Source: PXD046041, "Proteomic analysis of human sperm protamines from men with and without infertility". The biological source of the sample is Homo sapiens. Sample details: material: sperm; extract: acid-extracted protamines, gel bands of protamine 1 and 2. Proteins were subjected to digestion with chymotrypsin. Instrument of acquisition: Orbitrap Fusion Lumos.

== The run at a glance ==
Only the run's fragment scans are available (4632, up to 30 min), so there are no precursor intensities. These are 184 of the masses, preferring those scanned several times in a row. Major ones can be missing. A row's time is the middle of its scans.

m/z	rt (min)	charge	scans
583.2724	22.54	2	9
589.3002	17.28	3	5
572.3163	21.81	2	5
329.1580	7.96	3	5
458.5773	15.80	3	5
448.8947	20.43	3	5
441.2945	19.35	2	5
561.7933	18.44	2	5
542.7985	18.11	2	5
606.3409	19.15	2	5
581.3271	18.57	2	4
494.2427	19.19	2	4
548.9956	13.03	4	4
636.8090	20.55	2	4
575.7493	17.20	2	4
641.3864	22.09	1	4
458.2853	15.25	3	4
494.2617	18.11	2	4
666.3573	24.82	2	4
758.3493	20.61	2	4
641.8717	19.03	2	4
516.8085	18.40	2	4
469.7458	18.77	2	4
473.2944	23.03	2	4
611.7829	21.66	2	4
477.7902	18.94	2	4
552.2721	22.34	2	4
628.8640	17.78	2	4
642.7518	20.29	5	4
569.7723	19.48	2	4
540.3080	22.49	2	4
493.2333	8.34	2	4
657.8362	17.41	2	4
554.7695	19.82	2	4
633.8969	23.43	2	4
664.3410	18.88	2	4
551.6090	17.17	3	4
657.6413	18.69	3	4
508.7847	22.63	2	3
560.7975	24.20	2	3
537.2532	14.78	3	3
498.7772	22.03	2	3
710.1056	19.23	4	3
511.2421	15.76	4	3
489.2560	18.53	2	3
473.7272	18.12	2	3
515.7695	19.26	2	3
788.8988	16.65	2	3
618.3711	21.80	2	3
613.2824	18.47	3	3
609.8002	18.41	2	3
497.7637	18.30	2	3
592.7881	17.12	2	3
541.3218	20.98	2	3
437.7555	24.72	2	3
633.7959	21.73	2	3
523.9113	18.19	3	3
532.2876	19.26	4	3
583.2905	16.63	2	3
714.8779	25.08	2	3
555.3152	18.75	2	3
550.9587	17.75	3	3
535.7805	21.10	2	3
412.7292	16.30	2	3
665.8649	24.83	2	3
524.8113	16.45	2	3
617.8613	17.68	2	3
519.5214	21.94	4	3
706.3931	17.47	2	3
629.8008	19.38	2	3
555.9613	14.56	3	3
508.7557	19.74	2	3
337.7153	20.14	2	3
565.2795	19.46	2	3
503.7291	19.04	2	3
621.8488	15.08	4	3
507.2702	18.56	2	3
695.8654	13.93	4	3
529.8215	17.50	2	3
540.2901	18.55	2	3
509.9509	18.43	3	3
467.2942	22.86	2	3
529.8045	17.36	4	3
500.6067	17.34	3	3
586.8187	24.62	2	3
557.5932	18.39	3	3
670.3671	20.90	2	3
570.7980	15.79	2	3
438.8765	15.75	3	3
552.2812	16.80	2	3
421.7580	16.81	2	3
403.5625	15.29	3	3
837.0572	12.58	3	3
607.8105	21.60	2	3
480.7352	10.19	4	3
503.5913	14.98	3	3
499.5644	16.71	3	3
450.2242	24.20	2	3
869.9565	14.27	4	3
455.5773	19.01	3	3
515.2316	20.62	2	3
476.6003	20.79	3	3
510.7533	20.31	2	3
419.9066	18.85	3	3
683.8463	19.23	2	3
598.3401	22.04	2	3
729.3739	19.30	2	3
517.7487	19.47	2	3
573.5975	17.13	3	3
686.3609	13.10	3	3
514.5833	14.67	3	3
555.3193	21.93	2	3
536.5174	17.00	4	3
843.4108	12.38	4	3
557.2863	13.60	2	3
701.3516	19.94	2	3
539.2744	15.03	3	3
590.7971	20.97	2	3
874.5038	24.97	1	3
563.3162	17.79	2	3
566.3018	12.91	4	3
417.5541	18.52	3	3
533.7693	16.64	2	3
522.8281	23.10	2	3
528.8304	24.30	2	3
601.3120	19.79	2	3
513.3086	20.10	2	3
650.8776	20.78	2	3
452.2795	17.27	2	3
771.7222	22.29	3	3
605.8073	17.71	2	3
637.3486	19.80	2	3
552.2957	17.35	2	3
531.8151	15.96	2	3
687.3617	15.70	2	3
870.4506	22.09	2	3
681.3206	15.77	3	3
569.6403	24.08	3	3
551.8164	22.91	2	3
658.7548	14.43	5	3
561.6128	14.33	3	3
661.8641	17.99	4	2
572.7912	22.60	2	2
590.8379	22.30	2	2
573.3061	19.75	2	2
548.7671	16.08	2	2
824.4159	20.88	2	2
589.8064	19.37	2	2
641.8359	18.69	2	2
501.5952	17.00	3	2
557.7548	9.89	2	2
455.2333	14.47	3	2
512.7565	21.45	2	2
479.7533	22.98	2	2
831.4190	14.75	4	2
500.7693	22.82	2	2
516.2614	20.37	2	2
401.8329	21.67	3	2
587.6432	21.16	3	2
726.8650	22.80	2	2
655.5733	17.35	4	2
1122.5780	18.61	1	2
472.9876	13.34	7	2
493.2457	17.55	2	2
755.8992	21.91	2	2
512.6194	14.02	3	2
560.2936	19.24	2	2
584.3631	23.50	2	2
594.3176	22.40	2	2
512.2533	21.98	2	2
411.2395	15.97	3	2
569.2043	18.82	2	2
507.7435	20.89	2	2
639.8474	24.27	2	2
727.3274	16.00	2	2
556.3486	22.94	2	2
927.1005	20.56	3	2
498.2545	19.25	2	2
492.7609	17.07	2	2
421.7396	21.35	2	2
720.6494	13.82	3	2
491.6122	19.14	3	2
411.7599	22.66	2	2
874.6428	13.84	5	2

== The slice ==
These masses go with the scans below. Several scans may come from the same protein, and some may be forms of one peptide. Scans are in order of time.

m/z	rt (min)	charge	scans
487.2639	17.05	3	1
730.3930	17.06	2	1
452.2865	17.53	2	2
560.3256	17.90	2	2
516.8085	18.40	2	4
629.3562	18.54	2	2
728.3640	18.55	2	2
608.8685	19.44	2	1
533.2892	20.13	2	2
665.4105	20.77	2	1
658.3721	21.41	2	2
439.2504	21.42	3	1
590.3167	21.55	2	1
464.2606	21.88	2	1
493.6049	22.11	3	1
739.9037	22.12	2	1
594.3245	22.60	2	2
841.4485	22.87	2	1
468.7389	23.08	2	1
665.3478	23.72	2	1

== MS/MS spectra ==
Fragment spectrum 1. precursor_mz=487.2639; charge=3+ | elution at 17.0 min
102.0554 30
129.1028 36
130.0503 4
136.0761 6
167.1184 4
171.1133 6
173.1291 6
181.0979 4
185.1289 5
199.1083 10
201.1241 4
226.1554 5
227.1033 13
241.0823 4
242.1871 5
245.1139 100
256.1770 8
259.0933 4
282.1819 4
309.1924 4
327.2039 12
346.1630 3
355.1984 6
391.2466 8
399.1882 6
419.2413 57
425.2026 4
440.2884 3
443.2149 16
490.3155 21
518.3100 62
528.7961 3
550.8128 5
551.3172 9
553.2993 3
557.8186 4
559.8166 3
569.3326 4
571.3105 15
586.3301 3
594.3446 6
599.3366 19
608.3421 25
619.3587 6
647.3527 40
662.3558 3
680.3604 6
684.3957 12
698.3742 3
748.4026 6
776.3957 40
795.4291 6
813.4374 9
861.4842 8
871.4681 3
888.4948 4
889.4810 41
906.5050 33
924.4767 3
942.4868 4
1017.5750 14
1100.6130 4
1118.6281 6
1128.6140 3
Peak assignments:
y2	245.11
y3	346.16
y4	443.21
y5	571.31
y6	684.40
y7	813.44
y8	942.49
b2	256.18
b3	419.24
b4	518.31
b5	647.35
b6	776.40
b7	889.48
b8	1017.58
b9^2	557.82
b10^2	608.34
y1-H2O	130.05
y2-H2O	227.10
y4-H2O	425.20
y5-H2O	553.30
y7-H2O	795.43
y8-H2O	924.48
b7-H2O	871.47
b10-H2O^2	599.34
a3	391.25
a4	490.32
a5	619.36
a6	748.40
a7	861.48
internal PT-CO	171.11
internal PT-H2O	181.10
internal PT	199.11
internal KP	226.16
internal EE-H2O	241.08
internal LK	242.19
internal EE	259.09
internal KPT-H2O	309.19
internal KPT	327.20
internal LKPT	440.29
imm(E)	102.06
imm(Y)	136.08
Sequences that fit:
  RVYVEELKPTPE (near certain, 99%)
Protein: Beta-lactoglobulin (LGB, P02754, Bos taurus), a common contaminant

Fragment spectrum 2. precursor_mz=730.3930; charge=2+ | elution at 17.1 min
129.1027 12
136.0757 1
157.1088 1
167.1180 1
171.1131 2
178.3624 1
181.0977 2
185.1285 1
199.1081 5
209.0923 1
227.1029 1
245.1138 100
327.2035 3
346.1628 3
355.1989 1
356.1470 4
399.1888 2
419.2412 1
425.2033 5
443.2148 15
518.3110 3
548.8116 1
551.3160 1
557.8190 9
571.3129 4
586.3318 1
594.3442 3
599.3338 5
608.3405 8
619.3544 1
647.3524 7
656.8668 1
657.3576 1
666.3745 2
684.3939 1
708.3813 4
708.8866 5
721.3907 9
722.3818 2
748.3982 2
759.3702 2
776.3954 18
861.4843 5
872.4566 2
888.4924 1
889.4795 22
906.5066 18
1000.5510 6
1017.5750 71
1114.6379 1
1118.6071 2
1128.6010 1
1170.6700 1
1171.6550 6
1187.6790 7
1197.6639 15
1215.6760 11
The same neutral mass as scan 1, in a different charge state and at about the same time. Shared peaks include that scan's b8, b9^2, b10^2, y2, y3, y4, y5 and y6.
Peak assignments:
y2	245.11
y3	346.16
y4	443.21
y5	571.31
y6	684.39
b3	419.24
b4	518.31
b5	647.35
b6	776.40
b7	889.48
b8	1017.58
b9	1114.64
b9^2	557.82
b10	1215.68
b10^2	608.34
b11^2	656.87
y2-H2O	227.10
y4-H2O	425.20
b6-NH3	759.37
b7-NH3	872.46
b8-NH3	1000.55
b9-H2O^2	548.81
b10-H2O	1197.66
b10-H2O^2	599.33
a5	619.35
a6	748.40
a7	861.48
a10	1187.68
precursor-H2O^2	721.39
internal PT-CO	171.11
internal PT-H2O	181.10
internal PT	199.11
internal KPT	327.20
imm(Y)	136.08
Sequences that fit:
  RVYVEELKPTPE (near certain, 99%)
Protein: Beta-lactoglobulin (LGB, P02754, Bos taurus), a common contaminant

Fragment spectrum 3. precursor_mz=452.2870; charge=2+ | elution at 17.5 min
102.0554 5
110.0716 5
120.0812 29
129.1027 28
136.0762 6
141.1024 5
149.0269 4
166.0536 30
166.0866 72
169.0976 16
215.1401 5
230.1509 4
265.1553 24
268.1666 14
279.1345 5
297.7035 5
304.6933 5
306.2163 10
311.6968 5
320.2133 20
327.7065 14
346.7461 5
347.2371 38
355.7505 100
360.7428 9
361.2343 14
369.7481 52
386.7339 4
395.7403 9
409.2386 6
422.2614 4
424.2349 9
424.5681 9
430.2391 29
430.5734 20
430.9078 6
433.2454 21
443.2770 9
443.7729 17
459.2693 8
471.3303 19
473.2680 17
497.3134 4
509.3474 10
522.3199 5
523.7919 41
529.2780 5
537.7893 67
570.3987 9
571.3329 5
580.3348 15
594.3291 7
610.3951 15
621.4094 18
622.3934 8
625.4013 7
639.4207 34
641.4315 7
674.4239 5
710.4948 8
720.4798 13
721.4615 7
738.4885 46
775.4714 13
Peak assignments:
y1	166.09
y2	265.16
y4	433.25
y6	674.42
y7	775.47
b2	230.15
b4	471.33
b6	639.42
b6^2	320.21
b7	738.49
b7^2	369.75
b6-H2O	621.41
b6-NH3	622.39
b6-NH3^2	311.70
b7-H2O	720.48
b7-NH3	721.46
b7-H2O^2	360.74
b7-NH3^2	361.23
a7	710.49
precursor-NH3^2	443.77
internal PA-CO	141.10
internal PA	169.10
internal PAV	268.17
imm(F)	120.08
Sequences that fit:
  KTKIPAVF (near certain, 99%)
Protein: Beta-lactoglobulin (LGB, P02754, Bos taurus), a common contaminant

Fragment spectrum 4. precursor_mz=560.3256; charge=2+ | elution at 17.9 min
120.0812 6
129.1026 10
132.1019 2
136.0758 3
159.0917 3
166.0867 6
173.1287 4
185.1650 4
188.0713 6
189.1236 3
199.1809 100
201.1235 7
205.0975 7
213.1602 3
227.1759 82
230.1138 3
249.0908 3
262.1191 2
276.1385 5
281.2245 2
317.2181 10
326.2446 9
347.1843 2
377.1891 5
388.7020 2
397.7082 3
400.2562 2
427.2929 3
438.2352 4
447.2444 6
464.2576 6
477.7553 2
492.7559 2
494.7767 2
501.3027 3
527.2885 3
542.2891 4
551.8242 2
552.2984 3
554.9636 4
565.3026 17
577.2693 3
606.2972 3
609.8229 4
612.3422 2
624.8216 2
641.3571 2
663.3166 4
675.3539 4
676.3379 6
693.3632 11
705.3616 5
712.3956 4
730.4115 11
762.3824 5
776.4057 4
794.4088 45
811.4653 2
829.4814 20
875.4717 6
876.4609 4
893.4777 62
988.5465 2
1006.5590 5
Peak assignments:
y1	132.10
y2	189.12
y3	317.22
y4	464.26
y5	565.30
y6	693.36
y6^2	347.18
y7	794.41
y7^2	397.71
y8	893.48
y8^2	447.24
y9	1006.56
b2	227.18
b3	326.24
b4	427.29
b9	988.55
b9^2	494.78
y4-CH4SO	400.26
y5-CH4SO	501.30
y6-H2O	675.35
y6-NH3	676.34
y7-CH4SO	730.41
y7-H2O	776.41
y7-H2O^2	388.70
y8-CH4SO	829.48
y8-H2O	875.47
y8-H2O^2	438.24
a2	199.18
internal VT-CO	173.13
internal IV-CO	185.17
internal VT	201.12
internal IV	213.16
internal TQ	230.11
internal TM[Oxidation]	249.09
internal M[Oxidation]K	276.14
internal TM[Oxidation]K	377.19
Sequences that fit:
  LIVTQTM[Oxidation]KGL (near certain, 99%)
Protein: Beta-lactoglobulin (LGB, P02754, Bos taurus), a common contaminant

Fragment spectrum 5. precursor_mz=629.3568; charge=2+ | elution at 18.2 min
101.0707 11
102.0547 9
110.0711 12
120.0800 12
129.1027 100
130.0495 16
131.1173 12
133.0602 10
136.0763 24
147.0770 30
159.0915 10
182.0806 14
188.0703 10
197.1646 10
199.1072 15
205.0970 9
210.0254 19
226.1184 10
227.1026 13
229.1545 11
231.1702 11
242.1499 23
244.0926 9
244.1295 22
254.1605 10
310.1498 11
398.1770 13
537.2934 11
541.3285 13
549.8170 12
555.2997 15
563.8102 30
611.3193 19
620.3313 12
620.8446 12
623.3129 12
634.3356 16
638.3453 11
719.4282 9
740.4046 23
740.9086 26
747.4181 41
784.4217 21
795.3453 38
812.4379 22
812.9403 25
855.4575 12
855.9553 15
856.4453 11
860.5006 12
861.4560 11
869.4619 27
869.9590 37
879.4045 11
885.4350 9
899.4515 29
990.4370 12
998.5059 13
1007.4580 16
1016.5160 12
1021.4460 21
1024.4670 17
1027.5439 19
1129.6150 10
Peak assignments:
y2	231.17
y9	1016.52
y10	1129.62
b5	541.33
b7	784.42
b8	899.45
b9	1027.54
b10^2	563.81
y9-H2O	998.51
b6-NH3	638.35
b10-NH3^2	555.30
precursor-NH3^2	620.84
imm(E)	102.05
Sequences that fit:
  KIDALNEN[Deamidated]KVL (very likely, 95%)
Protein: Beta-lactoglobulin (LGB, P02754, Bos taurus), a common contaminant

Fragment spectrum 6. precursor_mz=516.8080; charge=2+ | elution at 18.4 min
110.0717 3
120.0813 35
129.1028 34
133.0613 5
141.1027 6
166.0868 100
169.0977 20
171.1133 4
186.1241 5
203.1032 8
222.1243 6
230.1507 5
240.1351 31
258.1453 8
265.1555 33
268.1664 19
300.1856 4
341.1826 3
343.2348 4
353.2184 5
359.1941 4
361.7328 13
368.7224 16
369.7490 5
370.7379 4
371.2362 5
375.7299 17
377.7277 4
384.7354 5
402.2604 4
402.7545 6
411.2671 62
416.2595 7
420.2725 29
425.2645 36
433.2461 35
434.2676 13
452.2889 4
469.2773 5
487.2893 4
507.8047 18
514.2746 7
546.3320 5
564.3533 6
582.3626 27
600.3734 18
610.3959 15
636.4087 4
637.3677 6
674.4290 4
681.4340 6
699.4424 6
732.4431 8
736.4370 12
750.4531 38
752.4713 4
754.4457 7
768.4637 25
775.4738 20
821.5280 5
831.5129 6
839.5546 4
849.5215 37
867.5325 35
Compared with scan 3, the neutral mass is about 129.04 Da heavier. Shared peaks include scan 3's y1, y2, y4, y6 and y7. Shifted by that mass, divided by the ion's charge: scan 3's b2 to 359.19 (b3 here), b4 to 600.37 (b5 here), b6 to 768.46 (b7 here), b6^2 to 384.74 (b7^2 here), b7 to 867.53 (b8 here).
Peak assignments:
y1	166.09
y2	265.16
y4	433.25
y5	546.33
y6	674.43
y7	775.47
y8^2	452.29
b2	258.15
b3	359.19
b4	487.29
b5	600.37
b7	768.46
b7^2	384.74
b8	867.53
b8^2	434.27
b2-H2O	240.14
b3-H2O	341.18
b4-H2O	469.28
b5-H2O	582.36
b7-H2O	750.45
b7-H2O^2	375.73
b8-H2O	849.52
b8-H2O^2	425.26
a2	230.15
precursor-H2O^2	507.80
internal PA-CO	141.10
internal PA	169.10
internal AV	171.11
internal PAV	268.17
internal TKI	343.23
imm(F)	120.08
Sequences that fit:
  EKTKIPAVF (near certain, 99%)
Protein: Beta-lactoglobulin (LGB, P02754, Bos taurus), a common contaminant

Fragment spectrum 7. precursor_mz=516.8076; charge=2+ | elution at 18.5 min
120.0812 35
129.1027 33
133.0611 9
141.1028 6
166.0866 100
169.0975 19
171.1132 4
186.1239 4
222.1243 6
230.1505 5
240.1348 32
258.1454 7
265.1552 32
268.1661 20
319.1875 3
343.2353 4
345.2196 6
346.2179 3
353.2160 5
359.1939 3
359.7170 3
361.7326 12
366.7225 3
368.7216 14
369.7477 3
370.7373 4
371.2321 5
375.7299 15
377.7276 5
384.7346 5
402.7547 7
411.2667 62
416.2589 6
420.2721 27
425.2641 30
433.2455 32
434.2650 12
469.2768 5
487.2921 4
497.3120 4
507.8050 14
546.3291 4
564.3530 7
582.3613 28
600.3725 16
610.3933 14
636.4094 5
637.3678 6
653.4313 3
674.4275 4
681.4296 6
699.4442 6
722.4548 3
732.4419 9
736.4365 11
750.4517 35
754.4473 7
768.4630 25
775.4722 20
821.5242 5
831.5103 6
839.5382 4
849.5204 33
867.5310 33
The same precursor as scan 6 and at about the same time. Shared peaks include that scan's b8, b8^2, y1, y2, y4, y5, y6 and y7.
Peak assignments:
y1	166.09
y2	265.16
y4	433.25
y5	546.33
y6	674.43
y7	775.47
b2	258.15
b3	359.19
b4	487.29
b5	600.37
b7	768.46
b7^2	384.73
b8	867.53
b8^2	434.27
b2-H2O	240.13
b4-H2O	469.28
b5-H2O	582.36
b7-H2O	750.45
b7-H2O^2	375.73
b8-H2O	849.52
b8-H2O^2	425.26
a2	230.15
a8	839.54
precursor-H2O^2	507.81
internal PA-CO	141.10
internal PA	169.10
internal AV	171.11
internal PAV	268.17
internal TKI	343.24
imm(F)	120.08
Sequences that fit:
  EKTKIPAVF (near certain, 99%)
Protein: Beta-lactoglobulin (LGB, P02754, Bos taurus), a common contaminant

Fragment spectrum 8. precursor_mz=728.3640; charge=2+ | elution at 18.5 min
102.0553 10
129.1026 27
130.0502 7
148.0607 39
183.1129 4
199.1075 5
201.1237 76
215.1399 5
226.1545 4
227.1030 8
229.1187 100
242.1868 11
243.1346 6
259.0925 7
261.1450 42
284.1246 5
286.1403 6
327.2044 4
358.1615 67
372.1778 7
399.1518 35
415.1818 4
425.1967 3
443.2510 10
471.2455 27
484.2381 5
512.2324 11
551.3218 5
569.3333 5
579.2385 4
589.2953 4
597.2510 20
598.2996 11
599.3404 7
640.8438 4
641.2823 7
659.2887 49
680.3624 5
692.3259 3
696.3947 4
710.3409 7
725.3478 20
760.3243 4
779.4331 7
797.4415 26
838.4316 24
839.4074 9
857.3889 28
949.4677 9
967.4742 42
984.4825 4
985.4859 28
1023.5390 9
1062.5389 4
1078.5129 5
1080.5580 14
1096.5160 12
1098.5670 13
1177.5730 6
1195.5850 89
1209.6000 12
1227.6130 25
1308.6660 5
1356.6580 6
Peak assignments:
y1	148.06
y2	261.15
y6	659.29
y8	857.39
y9	985.49
y10	1098.57
y11	1227.61
y12	1356.66
b2	229.12
b3	358.16
b4	471.25
b5	599.34
b6	696.39
b7	797.44
b9	1023.54
b10	1080.56
b11	1195.59
b11^2	598.30
b12	1308.67
y1-H2O	130.05
y2-H2O	243.13
y4-H2O	415.18
y6-H2O	641.28
y9-H2O	967.47
y9-H2O^2	484.24
y11-H2O	1209.60
b7-H2O	779.43
b10-H2O	1062.54
b11-H2O	1177.57
b11-H2O^2	589.30
a2	201.12
a4	443.25
internal PT	199.11
internal KP	226.15
internal PE	227.10
internal LK	242.19
internal EE	259.09
internal PEG	284.12
internal GDL	286.14
internal KPT	327.20
internal EEL	372.18
internal PEGD	399.15
internal PEGDL	512.23
internal PTPEGD	597.25
imm(E)	102.06
Sequences that fit:
  VEELKPTPEGDLE (near certain, 99%)
Protein: Beta-lactoglobulin (LGB, P02754, Bos taurus), a common contaminant

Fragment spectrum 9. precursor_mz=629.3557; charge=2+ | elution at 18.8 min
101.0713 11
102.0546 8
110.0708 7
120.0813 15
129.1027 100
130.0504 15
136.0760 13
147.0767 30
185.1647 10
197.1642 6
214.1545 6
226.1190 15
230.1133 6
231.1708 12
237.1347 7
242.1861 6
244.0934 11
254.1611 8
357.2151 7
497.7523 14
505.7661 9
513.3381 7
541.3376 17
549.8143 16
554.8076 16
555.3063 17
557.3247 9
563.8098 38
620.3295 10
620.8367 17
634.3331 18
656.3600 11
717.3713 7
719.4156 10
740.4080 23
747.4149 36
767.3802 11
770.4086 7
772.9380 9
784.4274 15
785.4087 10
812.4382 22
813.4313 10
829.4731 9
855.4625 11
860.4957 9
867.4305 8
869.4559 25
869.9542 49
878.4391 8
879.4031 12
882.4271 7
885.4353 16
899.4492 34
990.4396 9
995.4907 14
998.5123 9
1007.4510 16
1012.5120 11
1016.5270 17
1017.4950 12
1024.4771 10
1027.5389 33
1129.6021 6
The same precursor as scan 5. A modification may sit on another residue here, which would move the fragments between the two sites. Recurring here: scan 5's b5, b8, b9, b10^2, y2, y9 and y10.
Peak assignments:
y2	231.17
y6	717.37
y9	1016.53
y10	1129.60
b2	242.19
b3	357.22
b5	541.34
b6	656.36
b7	785.41
b8	899.45
b9	1027.54
b10^2	563.81
y7-H2O	812.44
y7-NH3	813.43
y9-H2O	998.51
b7-H2O	767.38
b8-NH3	882.43
b9-NH3^2	505.77
b10-H2O^2	554.81
b10-NH3^2	555.31
a5	513.34
precursor-NH3^2	620.84
imm(E)	102.05
Sequences that fit:
  KIDALN[Deamidated]ENKVL (very likely, 90%)
  KIDALNEN[Deamidated]KVL (long shot, 10%)
The fragments leave the site open.
Protein: Beta-lactoglobulin (LGB, P02754, Bos taurus), a common contaminant

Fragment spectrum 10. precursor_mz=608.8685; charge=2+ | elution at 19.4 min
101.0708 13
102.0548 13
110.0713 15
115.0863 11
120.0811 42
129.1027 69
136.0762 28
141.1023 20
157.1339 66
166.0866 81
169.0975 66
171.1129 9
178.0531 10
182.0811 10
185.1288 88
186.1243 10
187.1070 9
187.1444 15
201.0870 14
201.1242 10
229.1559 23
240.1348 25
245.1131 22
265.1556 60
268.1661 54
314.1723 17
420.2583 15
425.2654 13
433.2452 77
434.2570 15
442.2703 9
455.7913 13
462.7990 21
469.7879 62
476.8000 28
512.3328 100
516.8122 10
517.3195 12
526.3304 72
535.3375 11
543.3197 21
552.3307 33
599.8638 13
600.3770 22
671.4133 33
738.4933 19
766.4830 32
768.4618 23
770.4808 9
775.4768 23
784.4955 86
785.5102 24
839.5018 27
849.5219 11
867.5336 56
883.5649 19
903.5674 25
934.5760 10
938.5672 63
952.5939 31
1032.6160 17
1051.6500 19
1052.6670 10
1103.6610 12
Compared with scan 6, this peptide measures about 184.12 Da heavier. The peaks in common include scan 6's y1, y2, y4 and y7. Shifted by that mass: that scan's b2 to 442.27 (b4 here), b3 to 543.32 (b5 here), b4 to 671.41 (b6 here), b5 to 784.50 (b7 here), b7 to 952.59 (b9 here).
Peak assignments:
y1	166.09
y2	265.16
y4	433.25
y7	775.48
y8	903.57
y9	1032.62
y9^2	516.81
y10	1103.66
y10^2	552.33
b2	185.13
b3	314.17
b4	442.27
b5	543.32
b6	671.41
b7	784.50
b9	952.59
b9^2	476.80
b10	1051.65
b10^2	526.33
b7-H2O	766.48
b9-H2O	934.58
b10-H2O^2	517.32
a2	157.13
precursor-H2O^2	599.86
internal PA-CO	141.10
internal PA	169.10
internal AV	171.11
internal AE	201.09
internal PAV	268.17
imm(E)	102.05
imm(F)	120.08
Sequences that fit:
  IAEKTKIPAVF (near certain, 99%)
Protein: Beta-lactoglobulin (LGB, P02754, Bos taurus), a common contaminant

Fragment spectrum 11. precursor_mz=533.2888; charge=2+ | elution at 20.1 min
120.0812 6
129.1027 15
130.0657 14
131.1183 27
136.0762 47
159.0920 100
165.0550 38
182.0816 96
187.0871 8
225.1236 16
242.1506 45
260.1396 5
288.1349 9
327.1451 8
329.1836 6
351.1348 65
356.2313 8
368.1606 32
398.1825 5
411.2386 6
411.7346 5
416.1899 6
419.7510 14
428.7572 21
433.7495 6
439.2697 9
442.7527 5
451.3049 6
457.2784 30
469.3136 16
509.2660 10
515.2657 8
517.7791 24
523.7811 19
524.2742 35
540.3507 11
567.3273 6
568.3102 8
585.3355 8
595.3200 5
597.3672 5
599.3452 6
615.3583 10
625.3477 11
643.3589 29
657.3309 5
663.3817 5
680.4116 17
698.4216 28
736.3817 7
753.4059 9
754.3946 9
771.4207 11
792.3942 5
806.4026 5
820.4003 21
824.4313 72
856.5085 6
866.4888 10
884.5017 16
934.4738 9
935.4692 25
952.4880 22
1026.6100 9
Peak assignments:
y1	182.08
y2	368.16
y7	824.43
y8	952.49
b2	242.15
b4	469.31
b5	540.35
b6	597.37
b7	698.42
b8	884.50
b8^2	442.75
y8-H2O	934.47
y8-NH3	935.47
b2-NH3	225.12
b4-H2O	451.30
b7-H2O	680.41
b8-H2O	866.49
b8-H2O^2	433.75
a8	856.51
internal TW-CO	260.14
internal TW	288.13
internal VAGT	329.18
internal QKV	356.23
internal AGTW	416.19
imm(Y)	136.08
imm(W)	159.09
Sequences that fit:
  IQKVAGTWY (near certain, 99%)
Protein: Beta-lactoglobulin (LGB, P02754, Bos taurus), a common contaminant

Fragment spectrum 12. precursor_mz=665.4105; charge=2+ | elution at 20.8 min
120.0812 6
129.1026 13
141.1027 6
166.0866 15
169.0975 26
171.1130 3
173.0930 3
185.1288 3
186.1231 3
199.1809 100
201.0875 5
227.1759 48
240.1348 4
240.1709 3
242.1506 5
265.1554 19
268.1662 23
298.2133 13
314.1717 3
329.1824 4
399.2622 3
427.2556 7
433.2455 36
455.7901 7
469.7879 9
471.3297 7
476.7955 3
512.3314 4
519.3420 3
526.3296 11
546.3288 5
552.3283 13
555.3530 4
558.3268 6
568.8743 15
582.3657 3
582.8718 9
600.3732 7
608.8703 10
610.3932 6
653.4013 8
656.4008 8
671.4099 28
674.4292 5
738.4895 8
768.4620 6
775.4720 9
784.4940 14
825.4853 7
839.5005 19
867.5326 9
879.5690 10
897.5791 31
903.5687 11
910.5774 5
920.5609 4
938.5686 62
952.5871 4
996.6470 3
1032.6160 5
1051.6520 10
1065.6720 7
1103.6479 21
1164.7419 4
Against scan 10, the neutral mass is about 113.08 Da heavier. Recurring here: scan 10's y1, y2, y4, y7, y8, y9, y10 and y10^2. Moved by the same mass: that scan's b2 to 298.21 (b3 here), b3 to 427.26 (b4 here), b4 to 555.35 (b5 here), b5 to 656.40 (b6 here), b6 to 784.49 (b7 here).
Peak assignments:
y1	166.09
y2	265.16
y4	433.25
y5	546.33
y6	674.43
y7	775.47
y8	903.57
y9	1032.62
y10	1103.65
y10^2	552.33
y11^2	608.87
b2	227.18
b3	298.21
b4	427.26
b5	555.35
b6	656.40
b7	784.49
b8	897.58
b10	1065.67
b11	1164.74
b11^2	582.87
b8-H2O	879.57
a2	199.18
a4	399.26
internal PA-CO	141.10
internal PA	169.10
internal AV	171.11
internal AE-CO	173.09
internal IA	185.13
internal AE	201.09
internal PAV	268.17
internal IAE	314.17
internal AEK	329.18
internal KTKI	471.33
imm(F)	120.08
Sequences that fit:
  IIAEKTKIPAVF (near certain, 99%)
Protein: Beta-lactoglobulin (LGB, P02754, Bos taurus), a common contaminant

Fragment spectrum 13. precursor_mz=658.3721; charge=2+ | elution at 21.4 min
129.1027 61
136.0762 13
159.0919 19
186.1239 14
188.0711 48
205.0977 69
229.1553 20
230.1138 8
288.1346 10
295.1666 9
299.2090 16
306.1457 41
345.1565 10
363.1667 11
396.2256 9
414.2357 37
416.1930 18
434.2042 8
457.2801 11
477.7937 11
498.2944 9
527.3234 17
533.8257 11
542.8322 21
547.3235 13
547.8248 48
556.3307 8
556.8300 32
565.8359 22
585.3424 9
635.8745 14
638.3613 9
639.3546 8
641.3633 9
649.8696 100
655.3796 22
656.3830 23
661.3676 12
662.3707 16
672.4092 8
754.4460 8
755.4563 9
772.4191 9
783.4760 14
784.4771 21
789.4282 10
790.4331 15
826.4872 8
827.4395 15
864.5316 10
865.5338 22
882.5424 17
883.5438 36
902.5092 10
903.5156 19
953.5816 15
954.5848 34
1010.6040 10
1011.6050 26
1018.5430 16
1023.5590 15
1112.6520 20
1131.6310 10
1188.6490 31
Peak assignments:
y1	205.10
y2	306.15
y3	363.17
y4	434.20
y6	661.37
y7	789.43
y8	902.51
b2	186.12
b3	299.21
b4	414.24
b5	527.32
b6	655.38
b7	783.48
b8	882.54
b9	953.58
b10	1010.60
b11^2	556.33
y2-H2O	288.13
y3-H2O	345.16
y4-H2O	416.19
b4-H2O	396.23
b8-H2O	864.53
b11-H2O^2	547.32
internal AGT	230.11
imm(W)	159.09
Sequences that fit:
  KGLDIQKVAGTW (near certain, 99%)
Protein: Beta-lactoglobulin (LGB, P02754, Bos taurus), a common contaminant

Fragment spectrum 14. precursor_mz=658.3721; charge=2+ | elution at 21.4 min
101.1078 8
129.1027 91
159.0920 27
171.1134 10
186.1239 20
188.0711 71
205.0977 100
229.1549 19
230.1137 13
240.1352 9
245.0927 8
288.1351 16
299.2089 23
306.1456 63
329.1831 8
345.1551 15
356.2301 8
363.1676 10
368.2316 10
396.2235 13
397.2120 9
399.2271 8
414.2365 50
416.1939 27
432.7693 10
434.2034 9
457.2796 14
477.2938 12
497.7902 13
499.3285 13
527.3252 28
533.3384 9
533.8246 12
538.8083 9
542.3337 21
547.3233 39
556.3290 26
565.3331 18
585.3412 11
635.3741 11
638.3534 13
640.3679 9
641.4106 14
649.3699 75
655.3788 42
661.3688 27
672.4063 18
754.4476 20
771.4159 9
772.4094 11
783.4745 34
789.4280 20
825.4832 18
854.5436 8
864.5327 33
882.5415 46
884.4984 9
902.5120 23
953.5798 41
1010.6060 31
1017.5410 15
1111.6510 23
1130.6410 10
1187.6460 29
The same precursor as scan 13 and at about the same time. The peaks in common include that scan's b11^2, y1, y2, y3, y4, y6, y7 and y8.
Peak assignments:
y1	205.10
y2	306.15
y3	363.17
y4	434.20
y6	661.37
y7	789.43
y8	902.51
y9	1017.54
y11	1187.65
b2	186.12
b3	299.21
b4	414.24
b5	527.33
b6	655.38
b7	783.47
b8	882.54
b9	953.58
b9^2	477.29
b10	1010.61
b11	1111.65
b11^2	556.33
y2-H2O	288.14
y3-H2O	345.16
y4-H2O	416.19
y7-H2O	771.42
y8-H2O	884.50
b4-H2O	396.22
b4-NH3	397.21
b6-NH3	638.35
b8-H2O	864.53
b8-H2O^2	432.77
b11-H2O^2	547.32
a1	101.11
a5	499.33
a8	854.54
precursor-H2O^2	649.37
internal GL	171.11
internal AGT	230.11
internal VAGT	329.18
internal QKV	356.23
internal GLDI	399.23
imm(W)	159.09
Sequences that fit:
  KGLDIQKVAGTW (near certain, 99%)
Protein: Beta-lactoglobulin (LGB, P02754, Bos taurus), a common contaminant

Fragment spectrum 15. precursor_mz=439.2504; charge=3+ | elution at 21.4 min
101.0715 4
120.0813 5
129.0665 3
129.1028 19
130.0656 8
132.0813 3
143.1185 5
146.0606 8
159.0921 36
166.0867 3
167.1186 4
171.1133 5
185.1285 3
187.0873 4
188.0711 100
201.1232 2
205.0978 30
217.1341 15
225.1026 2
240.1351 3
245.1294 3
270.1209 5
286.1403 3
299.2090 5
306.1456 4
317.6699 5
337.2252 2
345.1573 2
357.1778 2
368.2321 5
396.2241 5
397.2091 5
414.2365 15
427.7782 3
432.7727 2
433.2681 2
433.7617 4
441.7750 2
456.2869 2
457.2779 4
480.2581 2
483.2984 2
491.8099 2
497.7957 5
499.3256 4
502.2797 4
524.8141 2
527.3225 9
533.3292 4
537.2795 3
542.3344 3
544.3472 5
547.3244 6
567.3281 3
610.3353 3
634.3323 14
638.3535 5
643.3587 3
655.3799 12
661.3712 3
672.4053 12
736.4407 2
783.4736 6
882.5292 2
The same neutral mass as scan 13, in a different charge state and at about the same time. Shared peaks include scan 13's b3, b4, b5, b6, b7, y1, y2 and y6.
Peak assignments:
y1	205.10
y2	306.15
y6	661.37
b3	299.21
b4	414.24
b5	527.32
b6	655.38
b7	783.47
b8^2	441.78
y1-H2O	187.09
y3-H2O	345.16
y6-H2O	643.36
b4-H2O	396.22
b4-NH3	397.21
b6-NH3	638.35
b8-H2O^2	432.77
b11-H2O^2	547.32
a5	499.33
internal GLD	286.14
internal DIQ	357.18
imm(Q)	101.07
imm(W)	159.09
Sequences that fit:
  KGLDIQKVAGTW (near certain, 99%)
Protein: Beta-lactoglobulin (LGB, P02754, Bos taurus), a common contaminant

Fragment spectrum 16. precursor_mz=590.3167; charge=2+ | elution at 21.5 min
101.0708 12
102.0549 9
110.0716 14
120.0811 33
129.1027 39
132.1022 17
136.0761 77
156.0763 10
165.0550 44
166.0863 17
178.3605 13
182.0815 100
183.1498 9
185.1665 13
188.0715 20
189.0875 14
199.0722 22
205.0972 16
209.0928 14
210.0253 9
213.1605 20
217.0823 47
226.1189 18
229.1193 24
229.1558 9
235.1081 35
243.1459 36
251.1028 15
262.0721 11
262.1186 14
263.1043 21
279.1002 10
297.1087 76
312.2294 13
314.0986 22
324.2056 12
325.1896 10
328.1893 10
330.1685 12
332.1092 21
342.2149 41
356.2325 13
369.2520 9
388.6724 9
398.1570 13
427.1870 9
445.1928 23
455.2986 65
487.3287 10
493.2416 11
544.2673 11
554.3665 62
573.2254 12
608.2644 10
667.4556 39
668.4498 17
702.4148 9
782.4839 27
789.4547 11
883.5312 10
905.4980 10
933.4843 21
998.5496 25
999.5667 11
Peak assignments:
y1	182.08
y2	297.11
y3	398.16
b2	243.15
b3	342.21
b4	455.30
b5	554.37
b6	667.46
b7	782.48
b8	883.53
b9	998.55
y2-H2O	279.10
y5-H2O	608.26
b2-NH3	226.12
b3-H2O	324.21
b3-NH3	325.19
internal VL-CO	185.17
internal DT-CO	189.09
internal DT-H2O	199.07
internal VL	213.16
internal DT	217.08
internal LD	229.12
internal VLV	312.23
internal DTD-H2O	314.10
internal VLD	328.19
internal LDT	330.17
internal DTD	332.11
internal LDTD	445.19
imm(Y)	136.08
Sequences that fit:
  NKVLVLDTDY (near certain, 99%)
Protein: Beta-lactoglobulin (LGB, P02754, Bos taurus), a common contaminant

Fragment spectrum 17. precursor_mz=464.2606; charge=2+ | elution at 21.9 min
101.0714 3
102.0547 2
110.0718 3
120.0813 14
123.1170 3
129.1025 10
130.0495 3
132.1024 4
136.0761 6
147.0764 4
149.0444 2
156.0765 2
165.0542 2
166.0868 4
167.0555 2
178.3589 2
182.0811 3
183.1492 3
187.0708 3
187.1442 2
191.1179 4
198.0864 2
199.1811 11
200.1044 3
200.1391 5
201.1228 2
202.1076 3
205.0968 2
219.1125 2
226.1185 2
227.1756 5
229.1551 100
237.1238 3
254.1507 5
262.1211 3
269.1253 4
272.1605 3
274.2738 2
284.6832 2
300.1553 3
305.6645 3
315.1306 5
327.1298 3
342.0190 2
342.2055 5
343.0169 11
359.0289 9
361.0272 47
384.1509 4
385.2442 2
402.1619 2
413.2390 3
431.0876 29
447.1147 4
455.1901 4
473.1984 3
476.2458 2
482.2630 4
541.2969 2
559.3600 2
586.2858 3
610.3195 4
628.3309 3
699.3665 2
Peak assignments:
y1	132.10
y2	229.16
b2	227.18
b3	342.21
b4	413.24
b5	541.30
b6	628.33
b7	699.37
b6-H2O	610.32
a2	199.18
a4	385.24
internal LDA	300.16
internal DAQ	315.13
internal DAQS	402.16
imm(Q)	101.07
Sequences that fit:
  LLDAQSAPL (near certain, 99%)
Protein: Beta-lactoglobulin (LGB, P02754, Bos taurus), a common contaminant

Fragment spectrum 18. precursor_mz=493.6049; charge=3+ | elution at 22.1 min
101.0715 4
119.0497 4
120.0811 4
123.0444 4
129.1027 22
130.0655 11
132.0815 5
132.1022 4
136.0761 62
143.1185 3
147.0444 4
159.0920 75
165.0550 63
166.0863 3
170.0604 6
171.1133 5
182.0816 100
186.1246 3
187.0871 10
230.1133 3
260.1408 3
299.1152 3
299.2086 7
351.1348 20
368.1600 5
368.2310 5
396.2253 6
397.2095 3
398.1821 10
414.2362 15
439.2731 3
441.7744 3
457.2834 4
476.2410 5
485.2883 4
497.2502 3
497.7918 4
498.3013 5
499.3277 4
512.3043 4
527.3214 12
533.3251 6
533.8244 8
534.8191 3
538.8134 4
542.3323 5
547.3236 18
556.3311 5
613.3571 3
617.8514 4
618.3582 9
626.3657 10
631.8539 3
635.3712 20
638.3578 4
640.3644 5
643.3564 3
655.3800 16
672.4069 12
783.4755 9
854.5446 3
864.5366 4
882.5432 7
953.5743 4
Compared with scan 13, the neutral mass is about 163.06 Da heavier. The peaks in common include that scan's b3, b4, b5, b6, b7, b8, b9 and b11^2. Shifted by that mass: scan 13's y1 to 368.16 (y2 here).
Peak assignments:
y1	182.08
y2	368.16
b2	186.12
b3	299.21
b4	414.24
b5	527.32
b6	655.38
b7	783.48
b8	882.54
b8^2	441.77
b9	953.57
b11^2	556.33
b4-H2O	396.23
b4-NH3	397.21
b6-NH3	638.36
b8-H2O	864.54
b11-H2O^2	547.32
b12-H2O^2	640.36
a5	499.33
a8	854.54
internal GL-CO	143.12
internal GL	171.11
internal AGT	230.11
imm(Q)	101.07
imm(Y)	136.08
imm(W)	159.09
Sequences that fit:
  KGLDIQKVAGTWY (near certain, 99%)
Protein: Beta-lactoglobulin (LGB, P02754, Bos taurus), a common contaminant

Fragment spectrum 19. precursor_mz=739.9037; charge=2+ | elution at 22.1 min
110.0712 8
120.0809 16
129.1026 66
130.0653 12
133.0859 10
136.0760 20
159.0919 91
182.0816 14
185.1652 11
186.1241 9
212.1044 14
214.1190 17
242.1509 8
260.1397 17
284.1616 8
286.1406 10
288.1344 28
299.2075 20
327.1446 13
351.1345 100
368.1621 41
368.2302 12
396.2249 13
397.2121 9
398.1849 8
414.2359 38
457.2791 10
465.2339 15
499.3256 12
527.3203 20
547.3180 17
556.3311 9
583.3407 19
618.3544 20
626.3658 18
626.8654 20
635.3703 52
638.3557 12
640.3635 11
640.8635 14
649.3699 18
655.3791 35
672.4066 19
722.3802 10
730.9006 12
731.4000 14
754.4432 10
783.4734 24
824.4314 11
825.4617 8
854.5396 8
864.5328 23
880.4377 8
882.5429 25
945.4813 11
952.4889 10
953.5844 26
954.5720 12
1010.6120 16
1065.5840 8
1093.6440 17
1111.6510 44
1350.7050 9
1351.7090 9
Same neutral mass as scan 18, at another charge and at about the same time. The peaks in common include scan 18's b5, b6, b7, b8, b9, b11^2, y1 and y2.
Peak assignments:
y1	182.08
y2	368.16
y7	824.43
y8	952.49
y9	1065.58
y12	1350.71
b2	186.12
b3	299.21
b4	414.24
b5	527.32
b6	655.38
b7	783.47
b8	882.54
b9	953.58
b10	1010.61
b11	1111.65
b11^2	556.33
b12^2	649.37
b4-H2O	396.22
b4-NH3	397.21
b6-NH3	638.36
b8-H2O	864.53
b11-H2O	1093.64
b11-H2O^2	547.32
b12-H2O^2	640.36
a5	499.33
precursor-H2O^2	730.90
precursor-NH3^2	731.40
internal IQ	242.15
internal TW-CO	260.14
internal GLD	286.14
internal TW	288.13
imm(Y)	136.08
imm(W)	159.09
b12-H2O^2+i	640.86
y12+i	1351.71
Sequences that fit:
  KGLDIQKVAGTWY (near certain, 99%)
Protein: Beta-lactoglobulin (LGB, P02754, Bos taurus), a common contaminant

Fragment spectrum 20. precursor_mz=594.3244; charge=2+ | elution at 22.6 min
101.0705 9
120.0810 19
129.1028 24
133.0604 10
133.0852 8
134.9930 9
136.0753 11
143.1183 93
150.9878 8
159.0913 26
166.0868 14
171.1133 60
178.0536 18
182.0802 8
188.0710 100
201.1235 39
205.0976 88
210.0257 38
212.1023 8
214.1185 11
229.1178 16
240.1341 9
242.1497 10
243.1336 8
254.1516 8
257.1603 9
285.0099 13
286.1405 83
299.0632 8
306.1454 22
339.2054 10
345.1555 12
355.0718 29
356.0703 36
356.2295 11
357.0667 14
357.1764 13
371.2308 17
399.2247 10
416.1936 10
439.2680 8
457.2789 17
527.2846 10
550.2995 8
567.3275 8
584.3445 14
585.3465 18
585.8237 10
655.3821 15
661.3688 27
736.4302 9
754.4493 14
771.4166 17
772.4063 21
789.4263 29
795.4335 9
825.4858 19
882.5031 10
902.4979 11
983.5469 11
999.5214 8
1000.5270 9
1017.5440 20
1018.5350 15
Relative to scan 15, the neutral mass is about 128.10 Da lighter. Recurring here: that scan's y1, y2 and y6. Shifted by that mass: scan 15's b3 to 171.11 (b2 here), b4 to 286.14 (b3 here), b5 to 399.22 (b4 here), b6 to 527.28 (b5 here), b7 to 655.38 (b6 here).
Peak assignments:
y1	205.10
y2	306.15
y6	661.37
y7	789.43
y9	1017.54
b2	171.11
b3	286.14
b4	399.22
b5	527.28
b6	655.38
b7	754.45
b8	825.49
b9	882.50
b10	983.55
y3-H2O	345.16
y4-H2O	416.19
y7-H2O	771.42
y7-NH3	772.41
y9-H2O	999.52
b7-H2O	736.43
a2	143.12
a4	371.23
internal LD-CO	201.12
internal LD	229.12
internal IQ	242.15
internal QK	257.16
internal QKV	356.23
internal DIQ	357.18
imm(Q)	101.07
imm(W)	159.09
y9-H2O+i	1000.53
Sequences that fit:
  GLDIQKVAGTW (near certain, 99%)
Protein: Beta-lactoglobulin (LGB, P02754, Bos taurus), a common contaminant

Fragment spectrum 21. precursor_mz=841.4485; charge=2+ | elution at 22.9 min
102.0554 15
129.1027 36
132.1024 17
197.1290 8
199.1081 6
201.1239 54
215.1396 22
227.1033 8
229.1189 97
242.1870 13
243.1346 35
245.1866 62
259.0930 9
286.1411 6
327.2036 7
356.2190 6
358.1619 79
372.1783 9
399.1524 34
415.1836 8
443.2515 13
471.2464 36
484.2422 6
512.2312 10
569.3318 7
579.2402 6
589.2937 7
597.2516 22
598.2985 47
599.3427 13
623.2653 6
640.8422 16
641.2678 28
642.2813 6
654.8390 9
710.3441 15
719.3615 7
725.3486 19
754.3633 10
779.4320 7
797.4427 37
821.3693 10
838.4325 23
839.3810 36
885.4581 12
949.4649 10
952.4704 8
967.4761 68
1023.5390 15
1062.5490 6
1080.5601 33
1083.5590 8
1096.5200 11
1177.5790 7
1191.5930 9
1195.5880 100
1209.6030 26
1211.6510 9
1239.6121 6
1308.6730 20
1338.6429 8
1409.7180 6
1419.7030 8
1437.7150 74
Compared with scan 8, the neutral mass is about 226.17 Da heavier. Recurring here: scan 8's b4, b5, b7, b9, b10, b11, b11^2 and b12. Moved by the same mass: scan 8's y6 to 885.46 (y8 here), y8 to 1083.56 (y10 here), y9 to 1211.65 (y11 here).
Peak assignments:
y1	132.10
y2	245.19
y8	885.46
y10	1083.56
y11	1211.65
b2	229.12
b3	358.16
b4	471.25
b5	599.34
b7	797.44
b9	1023.54
b10	1080.56
b11	1195.59
b11^2	598.30
b12	1308.67
b12^2	654.84
b13	1437.72
b13^2	719.36
y3-H2O	356.22
b7-H2O	779.43
b10-H2O	1062.55
b11-H2O	1177.58
b11-H2O^2	589.29
b13-H2O	1419.70
a2	201.12
a4	443.25
a13	1409.72
internal PT	199.11
internal EL-CO	215.14
internal PE	227.10
internal LK	242.19
internal EL	243.13
internal EE	259.09
internal GDL	286.14
internal KPT	327.20
internal EEL	372.18
internal PEGD	399.15
internal EGDL	415.18
internal PTPEGD	597.25
imm(E)	102.06
Sequences that fit:
  VEELKPTPEGDLEIL (near certain, 99%)
Protein: Beta-lactoglobulin (LGB, P02754, Bos taurus), a common contaminant

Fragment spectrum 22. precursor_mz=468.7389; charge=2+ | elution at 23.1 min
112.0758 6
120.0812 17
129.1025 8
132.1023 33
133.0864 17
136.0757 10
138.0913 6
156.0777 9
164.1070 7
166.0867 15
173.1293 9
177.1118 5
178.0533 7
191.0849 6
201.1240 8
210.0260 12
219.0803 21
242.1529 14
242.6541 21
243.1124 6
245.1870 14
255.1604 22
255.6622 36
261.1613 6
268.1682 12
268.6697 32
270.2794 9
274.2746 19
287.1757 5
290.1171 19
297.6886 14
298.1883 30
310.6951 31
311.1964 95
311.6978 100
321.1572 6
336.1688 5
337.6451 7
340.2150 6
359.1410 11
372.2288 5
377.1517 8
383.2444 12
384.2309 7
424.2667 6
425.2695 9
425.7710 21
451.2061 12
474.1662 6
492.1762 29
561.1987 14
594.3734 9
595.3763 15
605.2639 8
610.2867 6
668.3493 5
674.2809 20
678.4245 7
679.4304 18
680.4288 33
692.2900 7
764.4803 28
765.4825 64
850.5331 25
Peak assignments:
y1	132.10
y2	245.19
b2	219.08
b3	290.12
b4	377.15
b5	492.18
b6	605.26
b7	692.29
b4-H2O	359.14
b5-H2O	474.17
b7-H2O	674.28
a2	191.08
Sequences that fit:
  M[Oxidation]AASDISLL (near certain, 99%)
Protein: Beta-lactoglobulin (LGB, P02754, Bos taurus), a common contaminant

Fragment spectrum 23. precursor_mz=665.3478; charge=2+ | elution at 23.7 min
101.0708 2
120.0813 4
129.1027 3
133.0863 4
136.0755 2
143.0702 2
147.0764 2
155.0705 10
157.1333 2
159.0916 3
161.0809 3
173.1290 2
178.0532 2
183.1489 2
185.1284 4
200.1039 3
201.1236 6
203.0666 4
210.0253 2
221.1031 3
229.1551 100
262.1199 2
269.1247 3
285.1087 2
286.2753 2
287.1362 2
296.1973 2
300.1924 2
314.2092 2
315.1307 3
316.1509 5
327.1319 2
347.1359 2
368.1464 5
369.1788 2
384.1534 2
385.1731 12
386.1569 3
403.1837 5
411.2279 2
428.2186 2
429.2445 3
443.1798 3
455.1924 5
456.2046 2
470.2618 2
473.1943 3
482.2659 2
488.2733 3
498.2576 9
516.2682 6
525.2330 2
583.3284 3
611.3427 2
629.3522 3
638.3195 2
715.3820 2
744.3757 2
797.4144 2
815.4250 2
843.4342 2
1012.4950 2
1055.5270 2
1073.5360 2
Relative to scan 17, this peptide measures about 402.17 Da heavier. The peaks in common include that scan's y2. Shifted by that mass: scan 17's b2 to 629.35 (b6 here), b3 to 744.38 (b7 here).
Peak assignments:
y2	229.16
y3	300.19
b2	203.07
b3	316.15
b4	403.18
b5	516.27
b6	629.35
b7	744.38
b4-H2O	385.17
b5-H2O	498.26
b6-H2O	611.34
b10-H2O	1012.50
a5	488.27
internal IS-CO	173.13
internal AQ	200.10
internal IS	201.12
internal AQS-H2O	269.12
internal AQS	287.14
internal ISL-H2O	296.20
internal ISL	314.21
internal DAQ	315.13
imm(Q)	101.07
Sequences that fit:
  SDISLLDAQSAPL (near certain, 99%)
Protein: Beta-lactoglobulin (LGB, P02754, Bos taurus), a common contaminant

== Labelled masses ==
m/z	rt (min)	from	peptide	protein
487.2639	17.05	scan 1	RVYVEELKPTPE	LGB of Bos taurus, a contaminant
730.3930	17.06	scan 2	RVYVEELKPTPE	LGB of Bos taurus, a contaminant
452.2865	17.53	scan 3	KTKIPAVF	LGB of Bos taurus, a contaminant
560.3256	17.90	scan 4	LIVTQTM[Oxidation]KGL	LGB of Bos taurus, a contaminant
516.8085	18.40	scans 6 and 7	EKTKIPAVF	LGB of Bos taurus, a contaminant
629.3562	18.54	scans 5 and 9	KIDALNEN[Deamidated]KVL	LGB of Bos taurus, a contaminant
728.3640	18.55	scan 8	VEELKPTPEGDLE	LGB of Bos taurus, a contaminant
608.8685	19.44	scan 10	IAEKTKIPAVF	LGB of Bos taurus, a contaminant
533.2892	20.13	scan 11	IQKVAGTWY	LGB of Bos taurus, a contaminant
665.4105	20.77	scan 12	IIAEKTKIPAVF	LGB of Bos taurus, a contaminant
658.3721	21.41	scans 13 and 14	KGLDIQKVAGTW	LGB of Bos taurus, a contaminant
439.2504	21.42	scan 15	KGLDIQKVAGTW	LGB of Bos taurus, a contaminant
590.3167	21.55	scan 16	NKVLVLDTDY	LGB of Bos taurus, a contaminant
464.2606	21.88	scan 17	LLDAQSAPL	LGB of Bos taurus, a contaminant
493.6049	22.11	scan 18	KGLDIQKVAGTWY	LGB of Bos taurus, a contaminant
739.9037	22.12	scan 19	KGLDIQKVAGTWY	LGB of Bos taurus, a contaminant
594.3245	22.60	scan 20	GLDIQKVAGTW	LGB of Bos taurus, a contaminant
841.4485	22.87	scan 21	VEELKPTPEGDLEIL	LGB of Bos taurus, a contaminant
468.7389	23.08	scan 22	M[Oxidation]AASDISLL	LGB of Bos taurus, a contaminant
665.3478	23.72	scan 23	SDISLLDAQSAPL	LGB of Bos taurus, a contaminant

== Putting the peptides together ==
- Scans 1, 2, 3, 4, 5, 6, 7, 8, 9, 10, 11, 12, 13, 14, 15, 16, 17, 18, 19, 20, 21, 22 and 23: 17 peptides of Beta-lactoglobulin (LGB, P02754, Bos taurus), a common contaminant. These scans cover residues 17-36, 40-73 and 87-115 of its 178 residues.